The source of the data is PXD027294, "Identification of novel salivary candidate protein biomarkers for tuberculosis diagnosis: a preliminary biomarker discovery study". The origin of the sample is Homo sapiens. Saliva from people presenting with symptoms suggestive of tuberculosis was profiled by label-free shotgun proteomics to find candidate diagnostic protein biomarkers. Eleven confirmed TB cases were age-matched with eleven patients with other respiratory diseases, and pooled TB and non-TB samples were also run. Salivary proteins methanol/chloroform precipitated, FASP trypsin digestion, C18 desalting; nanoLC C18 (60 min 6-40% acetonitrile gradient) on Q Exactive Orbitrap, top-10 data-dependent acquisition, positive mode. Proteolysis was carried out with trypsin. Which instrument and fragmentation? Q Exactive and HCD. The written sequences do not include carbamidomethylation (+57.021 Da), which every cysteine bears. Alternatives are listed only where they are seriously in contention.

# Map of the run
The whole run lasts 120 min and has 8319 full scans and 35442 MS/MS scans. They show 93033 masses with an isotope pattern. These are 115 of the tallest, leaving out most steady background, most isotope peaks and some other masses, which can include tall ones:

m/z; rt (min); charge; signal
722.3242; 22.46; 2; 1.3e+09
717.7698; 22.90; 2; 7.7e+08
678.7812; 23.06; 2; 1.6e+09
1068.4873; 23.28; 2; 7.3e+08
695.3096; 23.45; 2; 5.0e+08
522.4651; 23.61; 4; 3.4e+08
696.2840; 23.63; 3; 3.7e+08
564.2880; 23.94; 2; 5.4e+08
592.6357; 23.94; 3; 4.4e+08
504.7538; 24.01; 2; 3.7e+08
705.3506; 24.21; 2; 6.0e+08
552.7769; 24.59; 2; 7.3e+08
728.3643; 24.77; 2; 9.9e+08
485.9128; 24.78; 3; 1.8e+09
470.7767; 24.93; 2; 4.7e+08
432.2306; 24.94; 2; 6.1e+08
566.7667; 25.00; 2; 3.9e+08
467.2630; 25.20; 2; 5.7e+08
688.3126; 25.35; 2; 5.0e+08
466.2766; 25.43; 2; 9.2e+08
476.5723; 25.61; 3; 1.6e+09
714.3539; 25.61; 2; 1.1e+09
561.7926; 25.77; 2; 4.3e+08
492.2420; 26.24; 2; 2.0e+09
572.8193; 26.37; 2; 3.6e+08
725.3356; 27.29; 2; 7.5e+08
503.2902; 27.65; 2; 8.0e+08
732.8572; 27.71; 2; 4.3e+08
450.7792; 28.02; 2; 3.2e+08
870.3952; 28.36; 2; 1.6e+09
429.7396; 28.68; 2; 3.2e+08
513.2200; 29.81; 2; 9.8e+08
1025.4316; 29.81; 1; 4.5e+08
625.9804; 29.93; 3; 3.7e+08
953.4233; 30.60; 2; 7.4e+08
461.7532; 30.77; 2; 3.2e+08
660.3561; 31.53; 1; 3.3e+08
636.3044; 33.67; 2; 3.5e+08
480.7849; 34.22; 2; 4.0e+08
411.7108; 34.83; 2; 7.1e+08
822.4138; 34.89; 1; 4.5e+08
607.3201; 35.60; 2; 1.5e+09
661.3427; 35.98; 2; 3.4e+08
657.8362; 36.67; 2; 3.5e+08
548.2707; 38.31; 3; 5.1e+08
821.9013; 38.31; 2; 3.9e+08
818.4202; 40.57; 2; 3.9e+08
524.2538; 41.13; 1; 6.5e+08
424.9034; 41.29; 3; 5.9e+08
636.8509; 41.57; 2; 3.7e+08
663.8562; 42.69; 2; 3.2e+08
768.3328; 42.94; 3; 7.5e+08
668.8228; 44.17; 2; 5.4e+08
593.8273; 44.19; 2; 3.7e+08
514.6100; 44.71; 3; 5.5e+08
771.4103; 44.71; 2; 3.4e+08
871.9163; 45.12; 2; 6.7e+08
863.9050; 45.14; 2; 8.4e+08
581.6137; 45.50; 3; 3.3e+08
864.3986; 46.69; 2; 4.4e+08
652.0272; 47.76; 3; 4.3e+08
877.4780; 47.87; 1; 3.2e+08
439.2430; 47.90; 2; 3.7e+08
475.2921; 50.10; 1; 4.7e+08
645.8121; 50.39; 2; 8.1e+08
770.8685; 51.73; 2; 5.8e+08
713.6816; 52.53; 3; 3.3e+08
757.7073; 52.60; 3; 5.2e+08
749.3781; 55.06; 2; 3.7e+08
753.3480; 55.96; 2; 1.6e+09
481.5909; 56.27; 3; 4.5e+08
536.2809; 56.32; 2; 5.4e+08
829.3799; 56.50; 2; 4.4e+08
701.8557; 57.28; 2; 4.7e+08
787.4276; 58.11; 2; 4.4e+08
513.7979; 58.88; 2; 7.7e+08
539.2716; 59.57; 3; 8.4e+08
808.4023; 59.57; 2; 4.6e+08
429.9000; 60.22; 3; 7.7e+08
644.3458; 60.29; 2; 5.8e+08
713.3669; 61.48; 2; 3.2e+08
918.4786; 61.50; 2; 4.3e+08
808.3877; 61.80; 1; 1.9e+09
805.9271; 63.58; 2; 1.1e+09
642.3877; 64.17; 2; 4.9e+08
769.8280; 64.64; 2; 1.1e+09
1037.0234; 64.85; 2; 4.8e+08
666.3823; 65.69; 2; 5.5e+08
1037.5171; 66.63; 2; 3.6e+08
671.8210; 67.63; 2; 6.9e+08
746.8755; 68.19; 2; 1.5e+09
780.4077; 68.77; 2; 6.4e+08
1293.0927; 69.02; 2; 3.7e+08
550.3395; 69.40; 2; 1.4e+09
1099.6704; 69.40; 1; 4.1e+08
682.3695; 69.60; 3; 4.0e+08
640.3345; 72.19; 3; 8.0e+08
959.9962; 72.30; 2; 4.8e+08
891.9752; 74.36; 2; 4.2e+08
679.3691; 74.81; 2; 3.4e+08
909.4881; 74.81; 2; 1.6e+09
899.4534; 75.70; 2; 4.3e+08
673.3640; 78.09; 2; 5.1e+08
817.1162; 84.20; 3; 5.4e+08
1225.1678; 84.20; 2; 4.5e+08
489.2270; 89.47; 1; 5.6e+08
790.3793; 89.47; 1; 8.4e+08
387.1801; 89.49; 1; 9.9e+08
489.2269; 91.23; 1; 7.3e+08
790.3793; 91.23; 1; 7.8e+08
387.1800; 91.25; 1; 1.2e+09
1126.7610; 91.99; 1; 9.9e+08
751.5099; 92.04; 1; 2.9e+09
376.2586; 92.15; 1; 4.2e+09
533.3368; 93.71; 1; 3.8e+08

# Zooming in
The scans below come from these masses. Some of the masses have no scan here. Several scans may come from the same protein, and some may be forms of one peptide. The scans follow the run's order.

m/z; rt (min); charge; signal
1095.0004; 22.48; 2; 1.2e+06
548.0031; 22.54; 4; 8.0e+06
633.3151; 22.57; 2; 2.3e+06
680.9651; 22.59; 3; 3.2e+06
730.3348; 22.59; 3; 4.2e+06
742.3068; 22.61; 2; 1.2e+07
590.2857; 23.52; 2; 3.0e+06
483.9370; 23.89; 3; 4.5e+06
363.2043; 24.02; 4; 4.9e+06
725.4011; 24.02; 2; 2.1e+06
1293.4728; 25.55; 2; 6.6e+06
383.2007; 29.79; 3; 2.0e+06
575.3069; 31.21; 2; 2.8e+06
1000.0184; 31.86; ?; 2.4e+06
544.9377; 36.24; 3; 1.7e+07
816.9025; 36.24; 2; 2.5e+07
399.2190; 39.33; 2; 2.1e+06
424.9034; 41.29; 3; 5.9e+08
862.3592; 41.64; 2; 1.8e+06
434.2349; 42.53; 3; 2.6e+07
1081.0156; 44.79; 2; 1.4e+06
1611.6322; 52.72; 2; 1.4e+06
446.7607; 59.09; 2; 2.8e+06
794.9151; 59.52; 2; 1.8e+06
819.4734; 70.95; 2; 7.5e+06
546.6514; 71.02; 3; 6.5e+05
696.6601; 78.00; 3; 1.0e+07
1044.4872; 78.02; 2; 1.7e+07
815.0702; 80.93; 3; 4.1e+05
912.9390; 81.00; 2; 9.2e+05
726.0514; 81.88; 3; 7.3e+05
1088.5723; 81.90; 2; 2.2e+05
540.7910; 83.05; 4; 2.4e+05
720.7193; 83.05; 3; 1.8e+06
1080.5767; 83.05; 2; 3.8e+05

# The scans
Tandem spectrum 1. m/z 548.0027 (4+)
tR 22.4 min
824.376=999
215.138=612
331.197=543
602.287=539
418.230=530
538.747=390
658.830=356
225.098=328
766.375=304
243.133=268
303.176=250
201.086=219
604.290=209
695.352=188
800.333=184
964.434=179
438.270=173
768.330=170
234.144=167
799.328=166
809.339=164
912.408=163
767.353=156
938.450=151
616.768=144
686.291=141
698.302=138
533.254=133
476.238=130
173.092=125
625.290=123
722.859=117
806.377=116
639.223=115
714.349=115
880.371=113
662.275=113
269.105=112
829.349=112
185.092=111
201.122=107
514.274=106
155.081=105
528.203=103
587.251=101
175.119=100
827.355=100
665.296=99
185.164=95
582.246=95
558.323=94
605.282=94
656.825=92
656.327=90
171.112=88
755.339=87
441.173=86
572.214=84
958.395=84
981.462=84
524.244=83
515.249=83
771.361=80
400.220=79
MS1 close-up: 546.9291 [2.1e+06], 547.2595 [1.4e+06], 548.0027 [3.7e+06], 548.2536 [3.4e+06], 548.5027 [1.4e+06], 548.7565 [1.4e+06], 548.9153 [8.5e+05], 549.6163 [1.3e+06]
Explained peaks: internal AV (171.112), internal EA-CO (173.092), internal SP (185.092), internal EA (201.086), a2 (215.138), internal SH (225.098), y2 (234.144), b2 (243.133), internal MH (269.105), y3 (331.197), y4-H2O (400.220), y4 (418.230), internal HTSD (441.173), y5-H2O (515.249), y5 (533.254), y6 (604.290), y11-NH3(2+) (616.768), y7 (767.353), y14-NH3(2+) (768.330), y8 (824.376), y16-NH3(2+) (880.371), y9-NH3 (964.434), y9 (981.462)
Rank 1: LEAVSHTSDMHR(cit)GYADSPSK
ID confidence: good
From: Adenylyl cyclase-associated protein 1 (CAP1, Q01518)

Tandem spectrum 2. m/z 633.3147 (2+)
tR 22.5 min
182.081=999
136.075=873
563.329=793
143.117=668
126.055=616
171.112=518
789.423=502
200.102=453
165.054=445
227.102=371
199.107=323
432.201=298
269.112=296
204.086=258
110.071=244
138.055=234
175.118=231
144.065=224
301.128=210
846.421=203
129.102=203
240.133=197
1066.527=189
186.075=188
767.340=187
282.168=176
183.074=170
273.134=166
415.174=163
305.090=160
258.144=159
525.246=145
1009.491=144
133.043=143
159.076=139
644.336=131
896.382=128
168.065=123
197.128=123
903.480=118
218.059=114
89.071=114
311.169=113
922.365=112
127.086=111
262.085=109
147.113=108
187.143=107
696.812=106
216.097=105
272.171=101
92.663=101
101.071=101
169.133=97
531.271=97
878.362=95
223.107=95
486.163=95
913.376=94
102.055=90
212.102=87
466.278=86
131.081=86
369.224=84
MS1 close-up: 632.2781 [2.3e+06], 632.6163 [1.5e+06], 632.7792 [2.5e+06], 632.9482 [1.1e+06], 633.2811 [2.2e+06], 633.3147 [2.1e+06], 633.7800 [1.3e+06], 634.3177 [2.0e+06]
Explained peaks: Imm-Q (101.071), Imm-E (102.055), Imm-Y (136.075), y1 (175.118), b2-NH3 (183.074), b2 (200.102), y2 (272.171), y5(2+) (282.168), y3 (369.224), y4 (466.278), y5 (563.329), y7 (789.423), y9 (1066.527)
Rank 1: AQYNPEPPPPR
ID confidence: firm
From: Calpain small subunit 1 (CAPNS1, P04632)

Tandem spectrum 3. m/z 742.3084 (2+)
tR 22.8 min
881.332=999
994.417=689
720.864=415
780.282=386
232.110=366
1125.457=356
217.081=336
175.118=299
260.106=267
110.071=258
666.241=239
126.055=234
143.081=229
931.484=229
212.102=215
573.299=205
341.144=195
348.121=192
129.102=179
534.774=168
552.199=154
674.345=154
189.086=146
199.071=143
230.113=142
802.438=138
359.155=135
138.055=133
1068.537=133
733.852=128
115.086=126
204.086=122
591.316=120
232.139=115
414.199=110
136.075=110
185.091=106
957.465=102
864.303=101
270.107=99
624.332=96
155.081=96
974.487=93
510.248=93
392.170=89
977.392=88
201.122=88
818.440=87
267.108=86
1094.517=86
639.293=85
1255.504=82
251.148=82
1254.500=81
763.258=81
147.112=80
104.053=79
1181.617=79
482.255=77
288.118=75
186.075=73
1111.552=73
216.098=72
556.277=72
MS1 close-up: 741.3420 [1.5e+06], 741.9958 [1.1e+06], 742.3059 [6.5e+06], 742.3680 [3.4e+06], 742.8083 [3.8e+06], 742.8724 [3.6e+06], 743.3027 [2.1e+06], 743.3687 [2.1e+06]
Explained peaks: Imm-M (104.053), a2 (115.086), b2 (143.081), y1 (175.118), internal SE-CO (189.086), internal SE-H2O (199.071), b3-H2O (212.102), internal TN (216.098), internal SE (217.081), b3 (230.113), y2 (232.139), internal ASE-H2O (270.107), internal ASE (288.118), b4-H2O (341.144), internal SEM (348.121), b4 (359.155), y3 (392.170), y4 (552.199), y5 (666.241), y6-NH3 (763.258), y6 (780.282), y7-NH3 (864.303), y7 (881.332), y8-NH3 (977.392), y8 (994.417), y9 (1125.457), y10 (1254.500), y10 13C (1255.504)
Rank 1: AASEMLTNNCCGR
ID confidence: firm
From: Transmembrane protease serine 11B (TMPRSS11B, Q86T26)

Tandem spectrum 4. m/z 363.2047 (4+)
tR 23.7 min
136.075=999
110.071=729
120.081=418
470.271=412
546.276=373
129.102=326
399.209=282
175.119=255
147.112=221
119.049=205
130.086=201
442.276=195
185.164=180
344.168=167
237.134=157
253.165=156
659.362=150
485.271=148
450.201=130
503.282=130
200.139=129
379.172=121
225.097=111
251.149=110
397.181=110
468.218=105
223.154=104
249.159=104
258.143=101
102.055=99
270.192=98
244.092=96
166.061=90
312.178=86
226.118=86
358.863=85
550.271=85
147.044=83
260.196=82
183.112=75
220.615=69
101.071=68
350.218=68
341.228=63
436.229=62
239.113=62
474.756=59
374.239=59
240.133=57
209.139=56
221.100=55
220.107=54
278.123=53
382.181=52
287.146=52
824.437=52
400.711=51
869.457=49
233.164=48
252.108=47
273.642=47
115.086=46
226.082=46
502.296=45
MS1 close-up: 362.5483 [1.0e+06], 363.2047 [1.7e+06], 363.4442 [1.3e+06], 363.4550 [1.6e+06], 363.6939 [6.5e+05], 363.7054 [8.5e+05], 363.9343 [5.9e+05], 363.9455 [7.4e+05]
Explained peaks: Imm-Q (101.071), Imm-H (110.071), y1-H2O (129.102), y1-NH3 (130.086), Imm-Y (136.075), y1 (147.112), a2 (249.159), y2-NH3 (258.143), internal IVH (350.218), y9(3+) (358.863), internal HLGQ (436.229), b8(2+) (474.756), y4-NH3 (485.271), y4 (502.296), y7 (824.437)
Rank 1: YIVHLGQHNLQK
ID confidence: good
From: Kallikrein-11 (KLK11, Q9UBX7)
Further peaks fit a co-eluting peptide: LRAEIENIK [z=3] - y2 (260.196), b2 (270.192), b3 (341.228), y3 (374.239), b4 (470.271), y4 (503.282)

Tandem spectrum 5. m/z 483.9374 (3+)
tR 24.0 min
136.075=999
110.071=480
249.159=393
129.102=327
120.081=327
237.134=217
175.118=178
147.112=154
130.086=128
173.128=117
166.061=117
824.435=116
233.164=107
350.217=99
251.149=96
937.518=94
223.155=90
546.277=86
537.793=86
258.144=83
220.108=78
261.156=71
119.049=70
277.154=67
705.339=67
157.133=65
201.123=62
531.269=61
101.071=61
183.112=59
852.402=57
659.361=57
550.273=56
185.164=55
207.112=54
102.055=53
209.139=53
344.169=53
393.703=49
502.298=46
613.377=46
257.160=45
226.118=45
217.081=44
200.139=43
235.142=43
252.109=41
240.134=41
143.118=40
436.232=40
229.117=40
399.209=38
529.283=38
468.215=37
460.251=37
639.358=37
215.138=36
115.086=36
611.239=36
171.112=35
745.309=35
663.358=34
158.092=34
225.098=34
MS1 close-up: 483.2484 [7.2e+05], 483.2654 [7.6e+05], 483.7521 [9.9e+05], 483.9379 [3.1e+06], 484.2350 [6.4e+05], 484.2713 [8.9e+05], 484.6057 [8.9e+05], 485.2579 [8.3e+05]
Same neutral mass as scan 4, in a different charge state and at about the same time. The peaks in common include scan 4's y1, y4 and y7.
Explained peaks: Imm-Q (101.071), Imm-H (110.071), y1-H2O (129.102), y1-NH3 (130.086), Imm-Y (136.075), internal LG-CO (143.118), y1 (147.112), internal LG (171.112), internal VH-CO (209.139), internal HL-CO (223.155), internal VH (237.134), a2 (249.159), internal HL (251.149), internal HN (252.109), y2-H2O (257.160), y2-NH3 (258.144), b2 (277.154), internal IVH (350.217), internal HLGQ (436.232), y4 (502.298), y9-NH3(2+) (529.283), y9(2+) (537.793), y5 (639.358), y7 (824.435), y8 (937.518)
Rank 1: YIVHLGQHNLQK
ID confidence: firm
From: Kallikrein-11 (KLK11, Q9UBX7)

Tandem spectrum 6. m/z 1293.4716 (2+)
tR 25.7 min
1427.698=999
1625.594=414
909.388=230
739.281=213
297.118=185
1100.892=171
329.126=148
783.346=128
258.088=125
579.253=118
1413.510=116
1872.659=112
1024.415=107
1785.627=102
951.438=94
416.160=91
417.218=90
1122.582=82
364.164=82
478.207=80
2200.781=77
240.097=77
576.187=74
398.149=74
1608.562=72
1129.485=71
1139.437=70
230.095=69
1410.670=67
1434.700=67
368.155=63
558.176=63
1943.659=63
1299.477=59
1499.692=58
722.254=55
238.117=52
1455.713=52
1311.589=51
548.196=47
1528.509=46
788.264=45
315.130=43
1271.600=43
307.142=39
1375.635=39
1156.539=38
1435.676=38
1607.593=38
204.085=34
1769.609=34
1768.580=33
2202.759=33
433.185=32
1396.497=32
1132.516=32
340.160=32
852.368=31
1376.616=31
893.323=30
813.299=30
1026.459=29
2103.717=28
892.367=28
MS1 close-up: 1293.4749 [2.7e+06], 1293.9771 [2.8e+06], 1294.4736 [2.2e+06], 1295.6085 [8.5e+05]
Explained peaks: internal PC-CO (230.095), b2-H2O (240.097), internal PC (258.088), b3-H2O (297.118), y2 (307.142), b3 (315.130), internal APC (329.126), y3 (364.164), b4-H2O (368.155), internal PCAS (416.160), y4 (478.207), internal PCASC (576.187), y5 (579.253), y6-NH3 (722.254), y6 (739.281), y14(2+) (813.299), y7 (852.368), y8-NH3 (892.367), y15(2+) (893.323), y8 (909.388), y9 (1024.415), y19(2+) (1100.892), y10 (1139.437), y11 (1299.477), y12-NH3 (1396.497), y12 (1413.510), y14-H2O (1607.593), y14-NH3 (1608.562), y14 (1625.594), y15-NH3 (1768.580), y15 (1785.627), y16 (1872.659), y18 (2103.717), y19 (2200.781)
Rank 1: EQGAPCASCPDNCDDGLCTNGCK
ID confidence: firm
From: Cysteine-rich secretory protein 3 (CRISP3, P54108)

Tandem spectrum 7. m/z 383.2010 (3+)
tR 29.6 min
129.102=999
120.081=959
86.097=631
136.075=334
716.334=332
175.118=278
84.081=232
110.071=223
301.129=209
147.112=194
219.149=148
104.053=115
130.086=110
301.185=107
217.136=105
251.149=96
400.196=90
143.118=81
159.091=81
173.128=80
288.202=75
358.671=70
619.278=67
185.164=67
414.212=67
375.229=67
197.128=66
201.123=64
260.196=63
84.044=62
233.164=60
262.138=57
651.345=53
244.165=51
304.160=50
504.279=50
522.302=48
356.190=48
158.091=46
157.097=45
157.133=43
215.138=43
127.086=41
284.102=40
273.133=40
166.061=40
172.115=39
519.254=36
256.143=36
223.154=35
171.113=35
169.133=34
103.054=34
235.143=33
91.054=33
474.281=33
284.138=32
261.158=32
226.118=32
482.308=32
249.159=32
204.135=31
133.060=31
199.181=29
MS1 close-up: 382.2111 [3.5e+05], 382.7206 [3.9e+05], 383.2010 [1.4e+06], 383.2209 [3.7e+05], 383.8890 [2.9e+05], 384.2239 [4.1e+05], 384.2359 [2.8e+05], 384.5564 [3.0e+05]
Explained peaks: Imm-E-H2O (84.044), Imm-K-NH3 (84.081), Imm-F (120.081), a2 (129.102), b2 (157.097), y1-NH3 (158.091), Imm-W (159.091), y1 (175.118), internal PW-CO (256.143), internal PW (284.138), y5(2+) (358.671), y4 (619.278), y5 (716.334)
Rank 1: GVFKPWEER
ID confidence: firm
From: PITH domain-containing protein 1 (PITHD1, Q9GZP4)

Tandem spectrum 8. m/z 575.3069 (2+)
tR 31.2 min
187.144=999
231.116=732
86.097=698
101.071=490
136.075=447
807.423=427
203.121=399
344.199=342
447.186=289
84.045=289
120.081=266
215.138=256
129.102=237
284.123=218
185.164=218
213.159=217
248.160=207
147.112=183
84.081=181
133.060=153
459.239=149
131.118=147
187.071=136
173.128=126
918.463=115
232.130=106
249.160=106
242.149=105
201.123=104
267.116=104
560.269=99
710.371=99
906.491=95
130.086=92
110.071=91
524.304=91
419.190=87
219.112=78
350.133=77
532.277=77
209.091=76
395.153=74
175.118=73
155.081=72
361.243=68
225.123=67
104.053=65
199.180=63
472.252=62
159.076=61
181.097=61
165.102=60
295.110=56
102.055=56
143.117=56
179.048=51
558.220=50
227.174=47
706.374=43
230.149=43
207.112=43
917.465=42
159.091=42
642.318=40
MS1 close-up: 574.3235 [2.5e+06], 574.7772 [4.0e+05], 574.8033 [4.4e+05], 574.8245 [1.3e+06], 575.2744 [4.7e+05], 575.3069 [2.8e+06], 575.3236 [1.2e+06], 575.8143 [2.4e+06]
Explained peaks: Imm-E-H2O (84.045), Imm-K-NH3 (84.081), Imm-L/I (86.097), Imm-Q (101.071), Imm-E (102.055), y1-H2O (129.102), y1-NH3 (130.086), Imm-Y (136.075), y1 (147.112), a2 (187.144), b2 (215.138), y2-H2O (230.149), y2 (248.160), internal PGE (284.123), internal GEY (350.133), y3 (361.243), internal PGEY (447.186), y8-H2O(2+) (459.239), y4 (524.304), internal PGEYI (560.269), y6 (710.371), y7 (807.423), y8-H2O (917.465), y8-NH3 (918.463)
Rank 1: TLQPGEYITK
ID confidence: good
From: Pancreatic adenocarcinoma up-regulated factor (ZG16B, Q96DA0)

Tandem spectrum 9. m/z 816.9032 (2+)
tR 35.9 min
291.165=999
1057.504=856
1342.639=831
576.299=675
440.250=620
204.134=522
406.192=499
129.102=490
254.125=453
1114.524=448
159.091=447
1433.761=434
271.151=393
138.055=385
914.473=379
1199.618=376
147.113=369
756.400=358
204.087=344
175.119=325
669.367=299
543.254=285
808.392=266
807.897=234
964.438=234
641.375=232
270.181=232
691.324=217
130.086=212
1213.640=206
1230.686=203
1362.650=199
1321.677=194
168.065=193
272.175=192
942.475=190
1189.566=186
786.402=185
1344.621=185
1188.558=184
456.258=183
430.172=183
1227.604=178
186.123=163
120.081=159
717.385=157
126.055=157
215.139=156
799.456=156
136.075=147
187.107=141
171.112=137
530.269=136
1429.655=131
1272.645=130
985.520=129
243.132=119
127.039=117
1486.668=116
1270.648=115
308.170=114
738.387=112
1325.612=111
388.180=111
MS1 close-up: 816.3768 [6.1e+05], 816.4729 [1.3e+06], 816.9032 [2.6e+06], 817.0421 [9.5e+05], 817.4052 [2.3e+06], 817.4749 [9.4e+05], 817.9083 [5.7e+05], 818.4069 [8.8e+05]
Explained peaks: y1-H2O (129.102), y1-NH3 (130.086), y1 (147.113), Imm-W (159.091), internal GL (171.112), y2-H2O (186.123), y2-NH3 (187.107), y2 (204.134), b2-NH3 (254.125), b2 (271.151), y3 (291.165), y4-H2O (388.180), y4 (406.192), y6 (576.299), a6 (641.375), b6 (669.367), y7 (691.324), b7-H2O (738.387), b7 (756.400), precursor-H2O(2+) (807.897), precursor-NH3(2+) (808.392), b8 (942.475), y9 (964.438), b9 (1057.504), b10 (1114.524), a11 (1199.618), b11 (1227.604), b12-NH3 (1325.612), b12 (1342.639), y13 (1362.650), b13 (1429.655)
Rank 1: NRPTSISWDGLDSGK
ID confidence: firm
From: Phosphatidylethanolamine-binding protein 1 (PEBP1, P30086)

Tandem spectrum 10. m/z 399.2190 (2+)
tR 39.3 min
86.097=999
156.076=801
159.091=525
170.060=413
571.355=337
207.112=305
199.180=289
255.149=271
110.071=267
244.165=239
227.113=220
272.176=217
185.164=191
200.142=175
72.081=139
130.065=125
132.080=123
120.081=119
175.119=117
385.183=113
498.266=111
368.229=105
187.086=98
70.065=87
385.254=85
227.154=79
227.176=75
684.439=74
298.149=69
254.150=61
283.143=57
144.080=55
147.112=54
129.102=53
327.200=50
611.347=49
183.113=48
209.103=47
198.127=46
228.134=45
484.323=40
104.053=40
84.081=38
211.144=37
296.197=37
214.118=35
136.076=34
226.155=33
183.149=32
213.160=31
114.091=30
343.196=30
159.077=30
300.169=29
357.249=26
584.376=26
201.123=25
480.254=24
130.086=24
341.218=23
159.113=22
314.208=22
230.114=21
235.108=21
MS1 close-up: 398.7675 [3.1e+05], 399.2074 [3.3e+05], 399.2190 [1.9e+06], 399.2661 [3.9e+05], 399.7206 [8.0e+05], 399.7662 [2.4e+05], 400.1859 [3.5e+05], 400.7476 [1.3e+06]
Explained peaks: Imm-L/I (86.097), Imm-H (110.071), y1 (156.076), internal SA (159.077), Imm-W (159.091), internal LS-H2O (183.113), internal LL-CO (199.180), internal LS (201.123), y2-H2O (209.103), y2 (227.113), internal LL (227.176), internal SAA (230.114), a2 (272.176), internal LLS-H2O (296.197), y3 (298.149), b2 (300.169), internal LLS (314.208), internal LSAA (343.196), y4 (385.183), a3 (385.254), y5-H2O (480.254), y5 (498.266), y6 (611.347)
Rank 1: WLLSAAH
ID confidence: tentative
Also possible: WILSAAH (tentative)
I/L variants: identical fragment masses.
From: Transmembrane protease serine 11B (TMPRSS11B, Q86T26) (or a close relative)

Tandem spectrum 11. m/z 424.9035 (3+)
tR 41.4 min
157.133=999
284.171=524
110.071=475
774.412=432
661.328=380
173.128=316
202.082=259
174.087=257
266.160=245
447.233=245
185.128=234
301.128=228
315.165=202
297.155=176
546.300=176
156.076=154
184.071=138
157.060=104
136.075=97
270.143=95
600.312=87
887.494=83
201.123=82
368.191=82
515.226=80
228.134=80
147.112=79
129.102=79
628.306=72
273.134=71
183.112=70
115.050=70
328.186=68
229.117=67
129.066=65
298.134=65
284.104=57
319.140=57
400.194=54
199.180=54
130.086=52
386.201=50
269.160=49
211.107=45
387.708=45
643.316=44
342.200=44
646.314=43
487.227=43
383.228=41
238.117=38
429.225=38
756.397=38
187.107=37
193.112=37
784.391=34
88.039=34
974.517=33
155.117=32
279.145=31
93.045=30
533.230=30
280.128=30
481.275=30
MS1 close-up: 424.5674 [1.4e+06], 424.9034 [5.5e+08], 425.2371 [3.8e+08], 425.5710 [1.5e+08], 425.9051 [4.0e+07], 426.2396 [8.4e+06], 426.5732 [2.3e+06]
Explained peaks: Imm-D (88.039), Imm-H (110.071), y1-H2O (129.102), y1-NH3 (130.086), Imm-Y (136.075), y1 (147.112), a2 (157.133), internal SI-CO (173.128), internal NS-CO (174.087), internal SI-H2O (183.112), internal NS-H2O (184.071), b2 (185.128), internal SI (201.123), internal NS (202.082), internal LN (228.134), internal ID (229.117), y2-H2O (266.160), internal YH-CO (273.134), y2 (284.171), internal LNS-H2O (297.155), internal YH (301.128), internal LNS (315.165), internal IDV (328.186), internal IID (342.200), b4-H2O (368.191), b4 (386.201), y6(2+) (387.708), internal VYH (400.194), y3-H2O (429.225), y3 (447.233), b5-H2O (481.275), internal DVYH (515.226), y4 (546.300), y5-H2O (643.316), y5 (661.328), y6-H2O (756.397), y6 (774.412), y7 (887.494)
Rank 1: ALNSIIDVYHK
ID confidence: firm
From: Protein S100-A8 (S100A8, P05109)

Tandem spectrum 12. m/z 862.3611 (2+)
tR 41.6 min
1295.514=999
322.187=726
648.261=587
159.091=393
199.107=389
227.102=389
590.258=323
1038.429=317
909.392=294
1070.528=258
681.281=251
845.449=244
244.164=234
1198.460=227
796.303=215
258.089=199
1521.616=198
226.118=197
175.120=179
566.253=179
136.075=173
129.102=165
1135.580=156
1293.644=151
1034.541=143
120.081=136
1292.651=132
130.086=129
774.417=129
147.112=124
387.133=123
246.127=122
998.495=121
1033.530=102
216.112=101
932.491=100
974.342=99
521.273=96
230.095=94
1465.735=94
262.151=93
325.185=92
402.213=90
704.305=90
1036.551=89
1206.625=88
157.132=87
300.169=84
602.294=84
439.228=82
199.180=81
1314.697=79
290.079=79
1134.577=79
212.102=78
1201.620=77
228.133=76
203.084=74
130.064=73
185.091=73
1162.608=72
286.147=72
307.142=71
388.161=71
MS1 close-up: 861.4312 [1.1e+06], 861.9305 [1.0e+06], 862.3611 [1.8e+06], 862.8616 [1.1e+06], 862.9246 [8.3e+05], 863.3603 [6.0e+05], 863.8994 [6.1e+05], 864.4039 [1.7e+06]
Explained peaks: Imm-F (120.081), y1 (175.120), b2-H2O (185.091), y2 (322.187), internal EPC (387.133), y4 (566.253), y10(2+) (648.261), y5 (681.281), y6 (796.303), y7 (909.392), y8 (1038.429), y9 (1198.460), y10 (1295.514), y12 (1521.616)
Rank 1: TTPEPCELDDEDFR
ID confidence: firm
From: Monocyte differentiation antigen CD14 (CD14, P08571)

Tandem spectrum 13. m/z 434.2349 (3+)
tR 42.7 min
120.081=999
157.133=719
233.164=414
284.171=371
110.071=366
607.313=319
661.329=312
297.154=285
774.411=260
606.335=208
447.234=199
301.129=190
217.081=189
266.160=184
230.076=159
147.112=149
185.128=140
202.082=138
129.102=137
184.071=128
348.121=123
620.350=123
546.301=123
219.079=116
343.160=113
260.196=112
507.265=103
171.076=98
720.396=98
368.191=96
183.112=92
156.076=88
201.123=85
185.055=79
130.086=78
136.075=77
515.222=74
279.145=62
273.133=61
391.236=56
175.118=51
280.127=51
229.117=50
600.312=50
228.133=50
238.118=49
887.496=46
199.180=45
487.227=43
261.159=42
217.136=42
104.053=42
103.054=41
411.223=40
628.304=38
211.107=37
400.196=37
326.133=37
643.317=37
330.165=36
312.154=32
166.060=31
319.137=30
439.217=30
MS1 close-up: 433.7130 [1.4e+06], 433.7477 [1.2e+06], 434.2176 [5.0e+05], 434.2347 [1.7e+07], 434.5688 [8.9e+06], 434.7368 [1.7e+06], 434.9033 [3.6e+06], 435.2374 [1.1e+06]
Compared with scan 11, this peptide measures about 27.99 Da heavier. The peaks in common include scan 11's b2, y1, y2, y3, y4, y5, y6 and y7.
Explained peaks: Imm-H (110.071), y1-H2O (129.102), y1-NH3 (130.086), Imm-Y (136.075), y1 (147.112), a2 (157.133), b2 (185.128), y2-H2O (266.160), y2 (284.171), internal LNS(fo) (343.160), internal VYH (400.196), y3 (447.234), internal DVYH (515.222), y4 (546.301), y5-H2O (643.317), y5 (661.329), y6 (774.411), y7 (887.496)
Rank 1: ALNS(fo)IIDVYHK
ID confidence: good
From: Protein S100-A8 (S100A8, P05109)

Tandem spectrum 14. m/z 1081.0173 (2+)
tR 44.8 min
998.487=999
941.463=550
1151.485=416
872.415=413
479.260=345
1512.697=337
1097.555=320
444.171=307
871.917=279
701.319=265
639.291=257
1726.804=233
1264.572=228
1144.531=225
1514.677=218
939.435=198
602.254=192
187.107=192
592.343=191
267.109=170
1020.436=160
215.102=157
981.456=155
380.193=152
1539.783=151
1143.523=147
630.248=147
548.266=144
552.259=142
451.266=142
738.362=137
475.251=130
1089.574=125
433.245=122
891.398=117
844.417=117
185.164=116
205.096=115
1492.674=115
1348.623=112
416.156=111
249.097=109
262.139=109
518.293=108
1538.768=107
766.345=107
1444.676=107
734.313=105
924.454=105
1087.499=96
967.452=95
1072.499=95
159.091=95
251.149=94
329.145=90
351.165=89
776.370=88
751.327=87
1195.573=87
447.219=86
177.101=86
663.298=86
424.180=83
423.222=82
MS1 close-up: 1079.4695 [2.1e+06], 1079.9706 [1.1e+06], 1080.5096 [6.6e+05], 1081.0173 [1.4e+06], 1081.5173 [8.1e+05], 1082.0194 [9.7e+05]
Explained peaks: Imm-W (159.091), a2 (177.101), b2 (205.096), y3 (423.222), y4-H2O (518.293), b6-H2O (701.319), y9 (1089.574), b10-NH3 (1151.485), y13 (1538.768), y13 13C (1539.783)
Rank 1: GFECKPHSQPWQAALFEK via the M+1 peak
ID confidence: speculative
From: Kallikrein-11 (KLK11, Q9UBX7), if the peptide is right

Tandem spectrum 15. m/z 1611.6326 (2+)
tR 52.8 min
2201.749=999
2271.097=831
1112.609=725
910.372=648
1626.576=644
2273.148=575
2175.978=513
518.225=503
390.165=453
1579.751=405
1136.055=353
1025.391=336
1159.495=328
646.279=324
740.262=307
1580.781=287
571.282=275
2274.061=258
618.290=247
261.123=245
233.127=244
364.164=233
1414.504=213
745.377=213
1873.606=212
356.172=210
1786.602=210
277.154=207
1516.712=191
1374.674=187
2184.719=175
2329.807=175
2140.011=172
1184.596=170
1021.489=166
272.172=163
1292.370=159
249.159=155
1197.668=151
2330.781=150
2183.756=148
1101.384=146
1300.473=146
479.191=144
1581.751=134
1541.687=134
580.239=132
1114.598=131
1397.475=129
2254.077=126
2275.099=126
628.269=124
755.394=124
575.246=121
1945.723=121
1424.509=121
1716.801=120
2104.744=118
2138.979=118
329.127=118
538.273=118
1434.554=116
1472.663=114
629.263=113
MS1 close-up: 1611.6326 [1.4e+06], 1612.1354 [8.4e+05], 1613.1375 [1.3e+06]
Explained peaks: a2 (249.159), b2 (277.154), internal APC (329.127), y3 (364.164), internal PYE (390.165), y4 (479.191), internal PYEQ (518.225), internal PYEQG (575.246), y5 (580.239), internal PYEQGA (646.279), y6 (740.262), y8 (910.372), b9 (1021.489), y9 (1025.391), y19(2+) (1101.384), y11 (1300.473), y12-NH3 (1397.475), y12 (1414.504), y14 (1626.576), y15 (1786.602), y18 (2104.744), y19-H2O (2183.756), y19-NH3 (2184.719), y19 (2201.749), y21 (2329.807)
Rank 1: LYVPYEQGAPCASCPDNCDDGLCTN(deam)GCK
ID confidence: firm
From: Cysteine-rich secretory protein 3 (CRISP3, P54108)

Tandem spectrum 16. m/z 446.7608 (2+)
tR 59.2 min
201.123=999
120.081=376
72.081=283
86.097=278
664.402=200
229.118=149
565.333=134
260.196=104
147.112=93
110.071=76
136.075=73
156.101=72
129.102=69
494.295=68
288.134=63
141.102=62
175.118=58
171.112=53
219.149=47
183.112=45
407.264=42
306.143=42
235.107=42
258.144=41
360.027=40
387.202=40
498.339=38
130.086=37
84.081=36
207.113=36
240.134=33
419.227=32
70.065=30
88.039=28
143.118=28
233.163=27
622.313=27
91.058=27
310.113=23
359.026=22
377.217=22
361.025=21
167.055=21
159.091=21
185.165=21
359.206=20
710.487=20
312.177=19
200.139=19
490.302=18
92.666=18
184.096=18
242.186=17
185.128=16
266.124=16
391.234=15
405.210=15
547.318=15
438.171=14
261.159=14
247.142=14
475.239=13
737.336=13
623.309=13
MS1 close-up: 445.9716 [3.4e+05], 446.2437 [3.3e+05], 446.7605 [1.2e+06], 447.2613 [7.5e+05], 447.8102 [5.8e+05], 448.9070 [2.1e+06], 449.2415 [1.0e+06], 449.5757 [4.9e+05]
Explained peaks: Imm-K-NH3 (84.081), Imm-L/I (86.097), Imm-D (88.039), Imm-F (120.081), y1-H2O (129.102), y1-NH3 (130.086), internal IG-CO (143.118), y1 (147.112), internal IG (171.112), b2-H2O (183.112), b2 (201.123), internal DI (229.118), internal IF-CO (233.163), b3-H2O (240.134), y2-H2O (242.186), b3 (258.144), y2 (260.196), internal IF (261.159), y3 (407.264)
Rank 1: SIGDIFLK
ID confidence: speculative
Also possible: GSLLDFLK (speculative)
More than one peptide fits the precursor and some of the fragments.
From: Protein ECT2 (ECT2, Q9H8V3), if the peptide is right

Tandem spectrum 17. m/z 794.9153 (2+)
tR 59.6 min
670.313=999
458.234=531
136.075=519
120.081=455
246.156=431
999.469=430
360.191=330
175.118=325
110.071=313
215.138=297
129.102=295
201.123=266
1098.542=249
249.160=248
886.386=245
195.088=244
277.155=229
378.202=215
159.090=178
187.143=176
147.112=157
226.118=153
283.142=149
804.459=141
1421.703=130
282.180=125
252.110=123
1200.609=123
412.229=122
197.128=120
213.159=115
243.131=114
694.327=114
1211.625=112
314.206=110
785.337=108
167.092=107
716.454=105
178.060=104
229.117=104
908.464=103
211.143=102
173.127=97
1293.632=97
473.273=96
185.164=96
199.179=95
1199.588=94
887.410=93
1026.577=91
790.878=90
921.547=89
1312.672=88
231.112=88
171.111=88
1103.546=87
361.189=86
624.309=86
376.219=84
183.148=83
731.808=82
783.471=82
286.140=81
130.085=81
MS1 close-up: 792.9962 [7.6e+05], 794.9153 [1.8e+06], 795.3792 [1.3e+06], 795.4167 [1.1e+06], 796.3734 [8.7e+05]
Explained peaks: Imm-Y (136.075), y1 (175.118), internal LV-CO (185.164), internal TL-CO (187.143), internal TL-H2O (197.128), internal LV (213.159), internal TL (215.138), a2 (249.160), b2 (277.155), internal TLV (314.206), b3-H2O (360.191), b3 (378.202), y4 (458.234), b4-H2O (473.273), y6 (670.313), y7 (785.337), y8 (886.386), y9 (999.469), y10 (1098.542), y11 (1211.625), y12 (1312.672)
Rank 1: LYTLVLTDPDAPS(fo)R
ID confidence: good
From: Phosphatidylethanolamine-binding protein 1 (PEBP1, P30086)

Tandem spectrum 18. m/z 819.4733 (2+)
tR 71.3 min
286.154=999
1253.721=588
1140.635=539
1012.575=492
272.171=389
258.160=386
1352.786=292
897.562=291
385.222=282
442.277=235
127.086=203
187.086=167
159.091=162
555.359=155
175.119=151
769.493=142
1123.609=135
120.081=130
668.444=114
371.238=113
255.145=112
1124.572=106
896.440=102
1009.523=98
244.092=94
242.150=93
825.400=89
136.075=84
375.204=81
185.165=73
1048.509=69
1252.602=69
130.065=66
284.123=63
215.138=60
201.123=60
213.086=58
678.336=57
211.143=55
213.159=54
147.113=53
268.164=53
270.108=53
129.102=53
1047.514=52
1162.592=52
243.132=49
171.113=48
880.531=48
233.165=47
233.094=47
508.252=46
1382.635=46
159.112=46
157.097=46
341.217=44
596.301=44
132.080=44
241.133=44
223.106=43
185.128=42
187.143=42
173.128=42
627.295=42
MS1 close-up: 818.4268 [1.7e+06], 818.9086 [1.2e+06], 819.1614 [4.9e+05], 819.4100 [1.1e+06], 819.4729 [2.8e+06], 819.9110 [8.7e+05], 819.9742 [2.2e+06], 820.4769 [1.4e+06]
Explained peaks: Imm-W (159.091), internal AV (171.113), y1 (175.119), internal IA (185.128), internal VL-CO (185.165), internal TL-CO (187.143), internal VL (213.159), internal TL (215.138), internal LQ (242.150), internal QD (244.092), y2-NH3 (255.145), a2 (258.160), internal AVP (268.164), y2 (272.171), b2 (286.154), internal VLQ (341.217), y3 (371.238), b3 (385.222), y4 (442.277), y5 (555.359), y6 (668.444), y7 (769.493), y8-NH3 (880.531), y9 (1012.575), y10-NH3 (1123.609), y10 (1140.635), y11 (1253.721), y12 (1352.786)
Rank 1: VWVLQDQTLIAVPR
ID confidence: firm
From: Interleukin-36 alpha (IL36A, Q9UHA7)

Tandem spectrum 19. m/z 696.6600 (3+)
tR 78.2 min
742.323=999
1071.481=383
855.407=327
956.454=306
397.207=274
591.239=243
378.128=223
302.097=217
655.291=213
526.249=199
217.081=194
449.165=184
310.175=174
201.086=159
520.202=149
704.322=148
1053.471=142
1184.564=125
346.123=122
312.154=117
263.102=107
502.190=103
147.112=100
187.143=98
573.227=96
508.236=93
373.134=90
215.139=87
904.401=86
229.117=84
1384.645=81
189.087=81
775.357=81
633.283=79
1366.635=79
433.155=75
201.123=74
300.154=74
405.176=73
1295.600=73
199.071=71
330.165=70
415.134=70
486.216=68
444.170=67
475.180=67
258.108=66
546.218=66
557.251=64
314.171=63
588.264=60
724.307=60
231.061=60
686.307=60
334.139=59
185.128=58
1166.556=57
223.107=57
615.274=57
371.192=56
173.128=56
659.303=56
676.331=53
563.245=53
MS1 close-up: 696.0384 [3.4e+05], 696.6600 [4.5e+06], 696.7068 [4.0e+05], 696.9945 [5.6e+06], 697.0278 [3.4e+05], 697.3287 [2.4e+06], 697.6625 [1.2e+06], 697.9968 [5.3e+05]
Explained peaks: y1 (147.112), internal LS-CO (173.128), internal AI (185.128), internal TL-CO (187.143), internal DT-CO (189.087), internal DT-H2O (199.071), internal AE (201.086), internal LS (201.123), internal TL (215.139), internal DT (217.081), internal LD (229.117), internal DD (231.061), internal FD (263.102), internal DAI (300.154), internal DDA (302.097), y2 (310.175), internal LDT-H2O (312.154), internal IAE (314.171), internal LDT (330.165), internal AFD (334.139), internal SEE (346.123), internal DAIA (371.192), internal FDD (378.128), y3 (397.207), b4 (405.176), internal SEES (433.155), internal AFDD (449.165), b5-H2O (502.190), y4-H2O (508.236), b5 (520.202), y4 (526.249), a6 (563.245), b6-H2O (573.227), b6 (591.239), y5 (655.291), a7 (676.331), b7-H2O (686.307), b7 (704.322), y6-H2O (724.307), y6 (742.323), b8 (775.357), y7 (855.407), b9 (904.401), y8 (956.454), y9-H2O (1053.471), y9 (1071.481), y10-H2O (1166.556), y10 (1184.564), y11-H2O (1295.600), y12-H2O (1366.635), y12 (1384.645)
Rank 1: AAFDDAIAELDTLSEESYK
ID confidence: firm
From: 14-3-3 protein epsilon (YWHAE, P62258)

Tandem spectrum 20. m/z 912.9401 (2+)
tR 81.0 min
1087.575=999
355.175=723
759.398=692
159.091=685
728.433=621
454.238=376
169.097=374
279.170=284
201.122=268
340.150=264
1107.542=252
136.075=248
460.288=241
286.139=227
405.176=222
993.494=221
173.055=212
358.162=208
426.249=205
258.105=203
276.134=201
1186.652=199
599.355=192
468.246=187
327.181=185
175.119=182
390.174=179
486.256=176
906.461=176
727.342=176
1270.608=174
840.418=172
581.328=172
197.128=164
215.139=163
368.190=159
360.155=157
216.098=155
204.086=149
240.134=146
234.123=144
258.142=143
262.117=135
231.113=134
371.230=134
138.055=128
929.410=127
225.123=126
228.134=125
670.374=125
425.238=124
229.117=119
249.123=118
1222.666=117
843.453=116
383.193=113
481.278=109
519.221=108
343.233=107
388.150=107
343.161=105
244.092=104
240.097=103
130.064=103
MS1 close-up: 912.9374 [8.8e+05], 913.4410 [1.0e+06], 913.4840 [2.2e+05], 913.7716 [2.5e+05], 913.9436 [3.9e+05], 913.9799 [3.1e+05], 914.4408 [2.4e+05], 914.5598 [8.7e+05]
Explained peaks: a2 (215.139), b2-H2O (225.123), y2 (279.170), b3-H2O (340.150), b3 (358.162), b9 (929.410)
Rank 1: ELDINTDGAVNFQEFL
ID confidence: tentative
From: Protein S100-A8 (S100A8, P05109), if the peptide is right

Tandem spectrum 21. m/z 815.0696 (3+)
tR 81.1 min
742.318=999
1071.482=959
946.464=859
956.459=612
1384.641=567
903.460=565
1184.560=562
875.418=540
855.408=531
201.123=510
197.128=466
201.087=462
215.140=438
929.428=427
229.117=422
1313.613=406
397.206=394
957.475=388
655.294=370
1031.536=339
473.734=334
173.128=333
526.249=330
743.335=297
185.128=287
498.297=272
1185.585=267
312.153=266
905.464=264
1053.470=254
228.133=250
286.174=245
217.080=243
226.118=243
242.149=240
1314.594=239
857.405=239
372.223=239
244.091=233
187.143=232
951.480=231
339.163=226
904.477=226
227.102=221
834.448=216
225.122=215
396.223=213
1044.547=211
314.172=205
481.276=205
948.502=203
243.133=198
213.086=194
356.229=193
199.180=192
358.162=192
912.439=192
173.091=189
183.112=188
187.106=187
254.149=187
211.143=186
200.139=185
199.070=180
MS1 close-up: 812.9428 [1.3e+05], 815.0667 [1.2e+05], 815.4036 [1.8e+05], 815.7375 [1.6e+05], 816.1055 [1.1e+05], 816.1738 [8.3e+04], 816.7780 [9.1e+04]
Against scan 19, the neutral mass is about 355.23 Da heavier. Shared peaks include that scan's y4, y5, y6, y7, y8, y9, y10 and y12. Moved by the same mass: scan 19's b5 to 875.418 (b8 here), b6 to 946.464 (b9 here).
Explained peaks: internal AE-CO (173.091), internal LS-CO (173.128), internal LS-H2O (183.112), b2 (185.128), internal TL-CO (187.143), internal TL-H2O (197.128), internal DT-H2O (199.070), internal AE (201.087), internal LS (201.123), internal TL (215.140), internal DT (217.080), internal EL-H2O (225.122), internal LD (229.117), internal EL (243.133), internal IAE (314.172), b3 (356.229), internal ELD (358.162), y3 (397.206), b9(2+) (473.734), b5-NH3 (481.276), b5 (498.297), y4 (526.249), y5 (655.294), y6 (742.318), y7 (855.408), b8-H2O (857.405), b8 (875.418), b9-NH3 (929.428), b9 (946.464), y8 (956.459), y9-H2O (1053.470), y9 (1071.482), y10 (1184.560), y11 (1313.613), y12 (1384.641)
Rank 1: LAK(carb)AAFDDAIAELDTLSEESYK
ID confidence: good
From: 14-3-3 protein epsilon (YWHAE, P62258)

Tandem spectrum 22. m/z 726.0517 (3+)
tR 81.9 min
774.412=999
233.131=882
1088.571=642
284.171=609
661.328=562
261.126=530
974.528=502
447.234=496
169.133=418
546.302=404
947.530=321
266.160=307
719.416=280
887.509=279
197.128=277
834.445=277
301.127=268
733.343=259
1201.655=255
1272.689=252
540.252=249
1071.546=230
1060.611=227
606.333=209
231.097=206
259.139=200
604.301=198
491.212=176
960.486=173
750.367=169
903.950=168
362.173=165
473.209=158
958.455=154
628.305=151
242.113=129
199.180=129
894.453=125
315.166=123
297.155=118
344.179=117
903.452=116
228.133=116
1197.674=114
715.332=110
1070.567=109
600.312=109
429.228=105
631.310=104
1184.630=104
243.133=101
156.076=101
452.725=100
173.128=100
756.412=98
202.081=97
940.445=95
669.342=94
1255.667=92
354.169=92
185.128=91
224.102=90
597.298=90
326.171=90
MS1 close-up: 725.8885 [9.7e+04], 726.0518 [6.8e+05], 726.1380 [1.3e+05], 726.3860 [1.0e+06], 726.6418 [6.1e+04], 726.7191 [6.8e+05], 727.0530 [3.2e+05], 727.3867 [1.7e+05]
Compared with scan 11, this peptide measures about 903.44 Da heavier. Recurring here: scan 11's y2, y3, y4, y5 and y6. Shifted by that mass: that scan's b2 to 1088.571 (b9 here).
Explained peaks: internal AL (185.128), b2-CH4SO (197.128), internal NS (202.081), internal LN (228.133), internal TE (231.097), a2 (233.131), internal EL (243.133), b2 (261.126), y2-H2O (266.160), y2 (284.171), internal LNS-H2O (297.155), internal YH (301.127), internal LNS (315.166), internal LTE-H2O (326.171), internal LTE (344.179), b3 (362.173), y3 (447.234), b7(2+) (452.725), b4-H2O (473.209), b4 (491.212), y4 (546.302), b5 (604.301), y5 (661.328), b6-CH4SO (669.342), b6-H2O (715.332), b6 (733.343), y6 (774.412), b8-NH3 (958.455), y8 (974.528), b9-NH3 (1071.546), b9 (1088.571), y10-NH3 (1184.630), y10 (1201.655), y11-NH3 (1255.667), y11 (1272.689)
Rank 1: M(ox)LTELEK(carb)ALNSIIDVYHK
ID confidence: good
From: Protein S100-A8 (S100A8, P05109)

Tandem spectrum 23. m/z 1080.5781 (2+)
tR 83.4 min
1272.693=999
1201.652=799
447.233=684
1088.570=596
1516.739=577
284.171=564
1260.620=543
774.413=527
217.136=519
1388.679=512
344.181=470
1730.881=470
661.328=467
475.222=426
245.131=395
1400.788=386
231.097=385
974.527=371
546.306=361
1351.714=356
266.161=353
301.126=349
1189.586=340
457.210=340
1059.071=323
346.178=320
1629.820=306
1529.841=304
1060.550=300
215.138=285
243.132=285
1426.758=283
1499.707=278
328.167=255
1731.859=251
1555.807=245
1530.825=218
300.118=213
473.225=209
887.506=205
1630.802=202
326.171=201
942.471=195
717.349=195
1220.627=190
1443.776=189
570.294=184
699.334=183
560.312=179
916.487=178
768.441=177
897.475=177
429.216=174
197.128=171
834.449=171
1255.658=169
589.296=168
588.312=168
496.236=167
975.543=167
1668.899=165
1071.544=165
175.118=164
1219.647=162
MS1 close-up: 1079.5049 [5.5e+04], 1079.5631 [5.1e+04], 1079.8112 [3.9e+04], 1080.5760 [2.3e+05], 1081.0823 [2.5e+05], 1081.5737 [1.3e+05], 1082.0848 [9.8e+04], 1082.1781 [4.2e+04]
Compared with scan 22, this peptide measures about 15.99 Da lighter. Recurring here: scan 22's y2, y3, y4, y5, y6, y8, y10 and y11. Moved by the same mass: scan 22's b2 to 245.131, b3 to 346.178, b4 to 475.222, b6 to 717.349.
Explained peaks: internal LT-H2O (197.128), internal LT (215.138), a2 (217.136), internal TE (231.097), internal EL (243.132), b2 (245.131), y2-H2O (266.161), y2 (284.171), internal YH (301.126), internal LTE-H2O (326.171), b3-H2O (328.167), internal LTE (344.181), b3 (346.178), y3 (447.233), b4-H2O (457.210), internal TELE (473.225), b4 (475.222), y4 (546.306), b5-H2O (570.294), y5 (661.328), b6-H2O (699.334), b6 (717.349), y6 (774.413), y14-H2O(2+) (834.449), y8 (974.527), y9-NH3 (1071.544), y9 (1088.570), y10 (1201.652), y11 (1272.693), y12-NH3 (1426.758), y13-NH3 (1555.807), y14-NH3 (1668.899)
Rank 1: MLTELEK(carb)ALNSIIDVYHK
ID confidence: good
From: Protein S100-A8 (S100A8, P05109)

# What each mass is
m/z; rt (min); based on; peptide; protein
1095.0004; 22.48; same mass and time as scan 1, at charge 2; LEAVSHTSDMHR(cit)GYADSPSK; CAP1
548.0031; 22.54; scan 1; LEAVSHTSDMHR(cit)GYADSPSK; CAP1
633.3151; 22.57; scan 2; AQYNPEPPPPR; CAPNS1
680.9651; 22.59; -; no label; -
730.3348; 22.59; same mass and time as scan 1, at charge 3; LEAVSHTSDMHR(cit)GYADSPSK; CAP1
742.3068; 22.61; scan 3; AASEMLTNNCCGR; TMPRSS11B
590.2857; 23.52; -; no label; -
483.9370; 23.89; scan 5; YIVHLGQHNLQK; KLK11
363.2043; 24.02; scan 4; YIVHLGQHNLQK; KLK11
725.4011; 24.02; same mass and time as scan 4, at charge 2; YIVHLGQHNLQK; KLK11
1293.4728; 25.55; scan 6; EQGAPCASCPDNCDDGLCTNGCK; CRISP3
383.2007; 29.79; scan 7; GVFKPWEER; PITHD1
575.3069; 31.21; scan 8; TLQPGEYITK; ZG16B
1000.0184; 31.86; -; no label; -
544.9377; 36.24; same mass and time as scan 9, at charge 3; NRPTSISWDGLDSGK; PEBP1
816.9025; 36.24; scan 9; NRPTSISWDGLDSGK; PEBP1
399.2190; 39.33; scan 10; WLLSAAH (I or L uncertain); TMPRSS11B (or a close relative)
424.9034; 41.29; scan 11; ALNSIIDVYHK; S100A8
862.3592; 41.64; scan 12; TTPEPCELDDEDFR; CD14
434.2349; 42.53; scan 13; ALNS(fo)IIDVYHK; S100A8
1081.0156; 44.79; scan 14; GFECKPHSQPWQAALFEK via the M+1 peak (only a guess); KLK11, if the peptide is right
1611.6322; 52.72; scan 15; LYVPYEQGAPCASCPDNCDDGLCTN(deam)GCK; CRISP3
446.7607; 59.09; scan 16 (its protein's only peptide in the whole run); SIGDIFLK (only a guess); ECT2, if the peptide is right (rests on one peptide)
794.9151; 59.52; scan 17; LYTLVLTDPDAPS(fo)R; PEBP1
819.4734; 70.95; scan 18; VWVLQDQTLIAVPR; IL36A
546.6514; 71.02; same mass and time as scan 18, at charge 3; VWVLQDQTLIAVPR; IL36A
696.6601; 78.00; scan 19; AAFDDAIAELDTLSEESYK; YWHAE
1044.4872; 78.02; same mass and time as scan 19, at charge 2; AAFDDAIAELDTLSEESYK; YWHAE
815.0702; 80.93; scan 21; LAK(carb)AAFDDAIAELDTLSEESYK; YWHAE
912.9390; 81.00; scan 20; ELDINTDGAVNFQEFL (only a guess); S100A8, if the peptide is right
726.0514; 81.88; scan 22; M(ox)LTELEK(carb)ALNSIIDVYHK; S100A8
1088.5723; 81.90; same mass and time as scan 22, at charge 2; M(ox)LTELEK(carb)ALNSIIDVYHK; S100A8
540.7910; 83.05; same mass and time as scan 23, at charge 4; MLTELEK(carb)ALNSIIDVYHK; S100A8
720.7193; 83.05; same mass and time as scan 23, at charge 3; MLTELEK(carb)ALNSIIDVYHK; S100A8
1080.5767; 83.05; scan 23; MLTELEK(carb)ALNSIIDVYHK; S100A8

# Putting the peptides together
- Scans 3 and 10: 2 peptides of Transmembrane protease serine 11B (TMPRSS11B, Q86T26). These scans cover residues 161-173 and 219-225 of its 416 residues. 1 of the peptides could also come from a close relative.
- Scans 6 and 15: 2 peptides of Cysteine-rich secretory protein 3 (CRISP3, P54108). These scans cover residues 181-208 of its 245 residues.
- Scans 9 and 17: 2 peptides of Phosphatidylethanolamine-binding protein 1 (PEBP1, P30086). These scans cover residues 48-76 of its 187 residues.
- Scans 11, 13, 22 and 23: 2 peptides of Protein S100-A8 (S100A8, P05109). These scans cover residues 1-18 of its 93 residues. Scan 20 may belong here too.
- Scans 19 and 21: 2 peptides of 14-3-3 protein epsilon (YWHAE, P62258). These scans cover residues 194-215 of its 255 residues.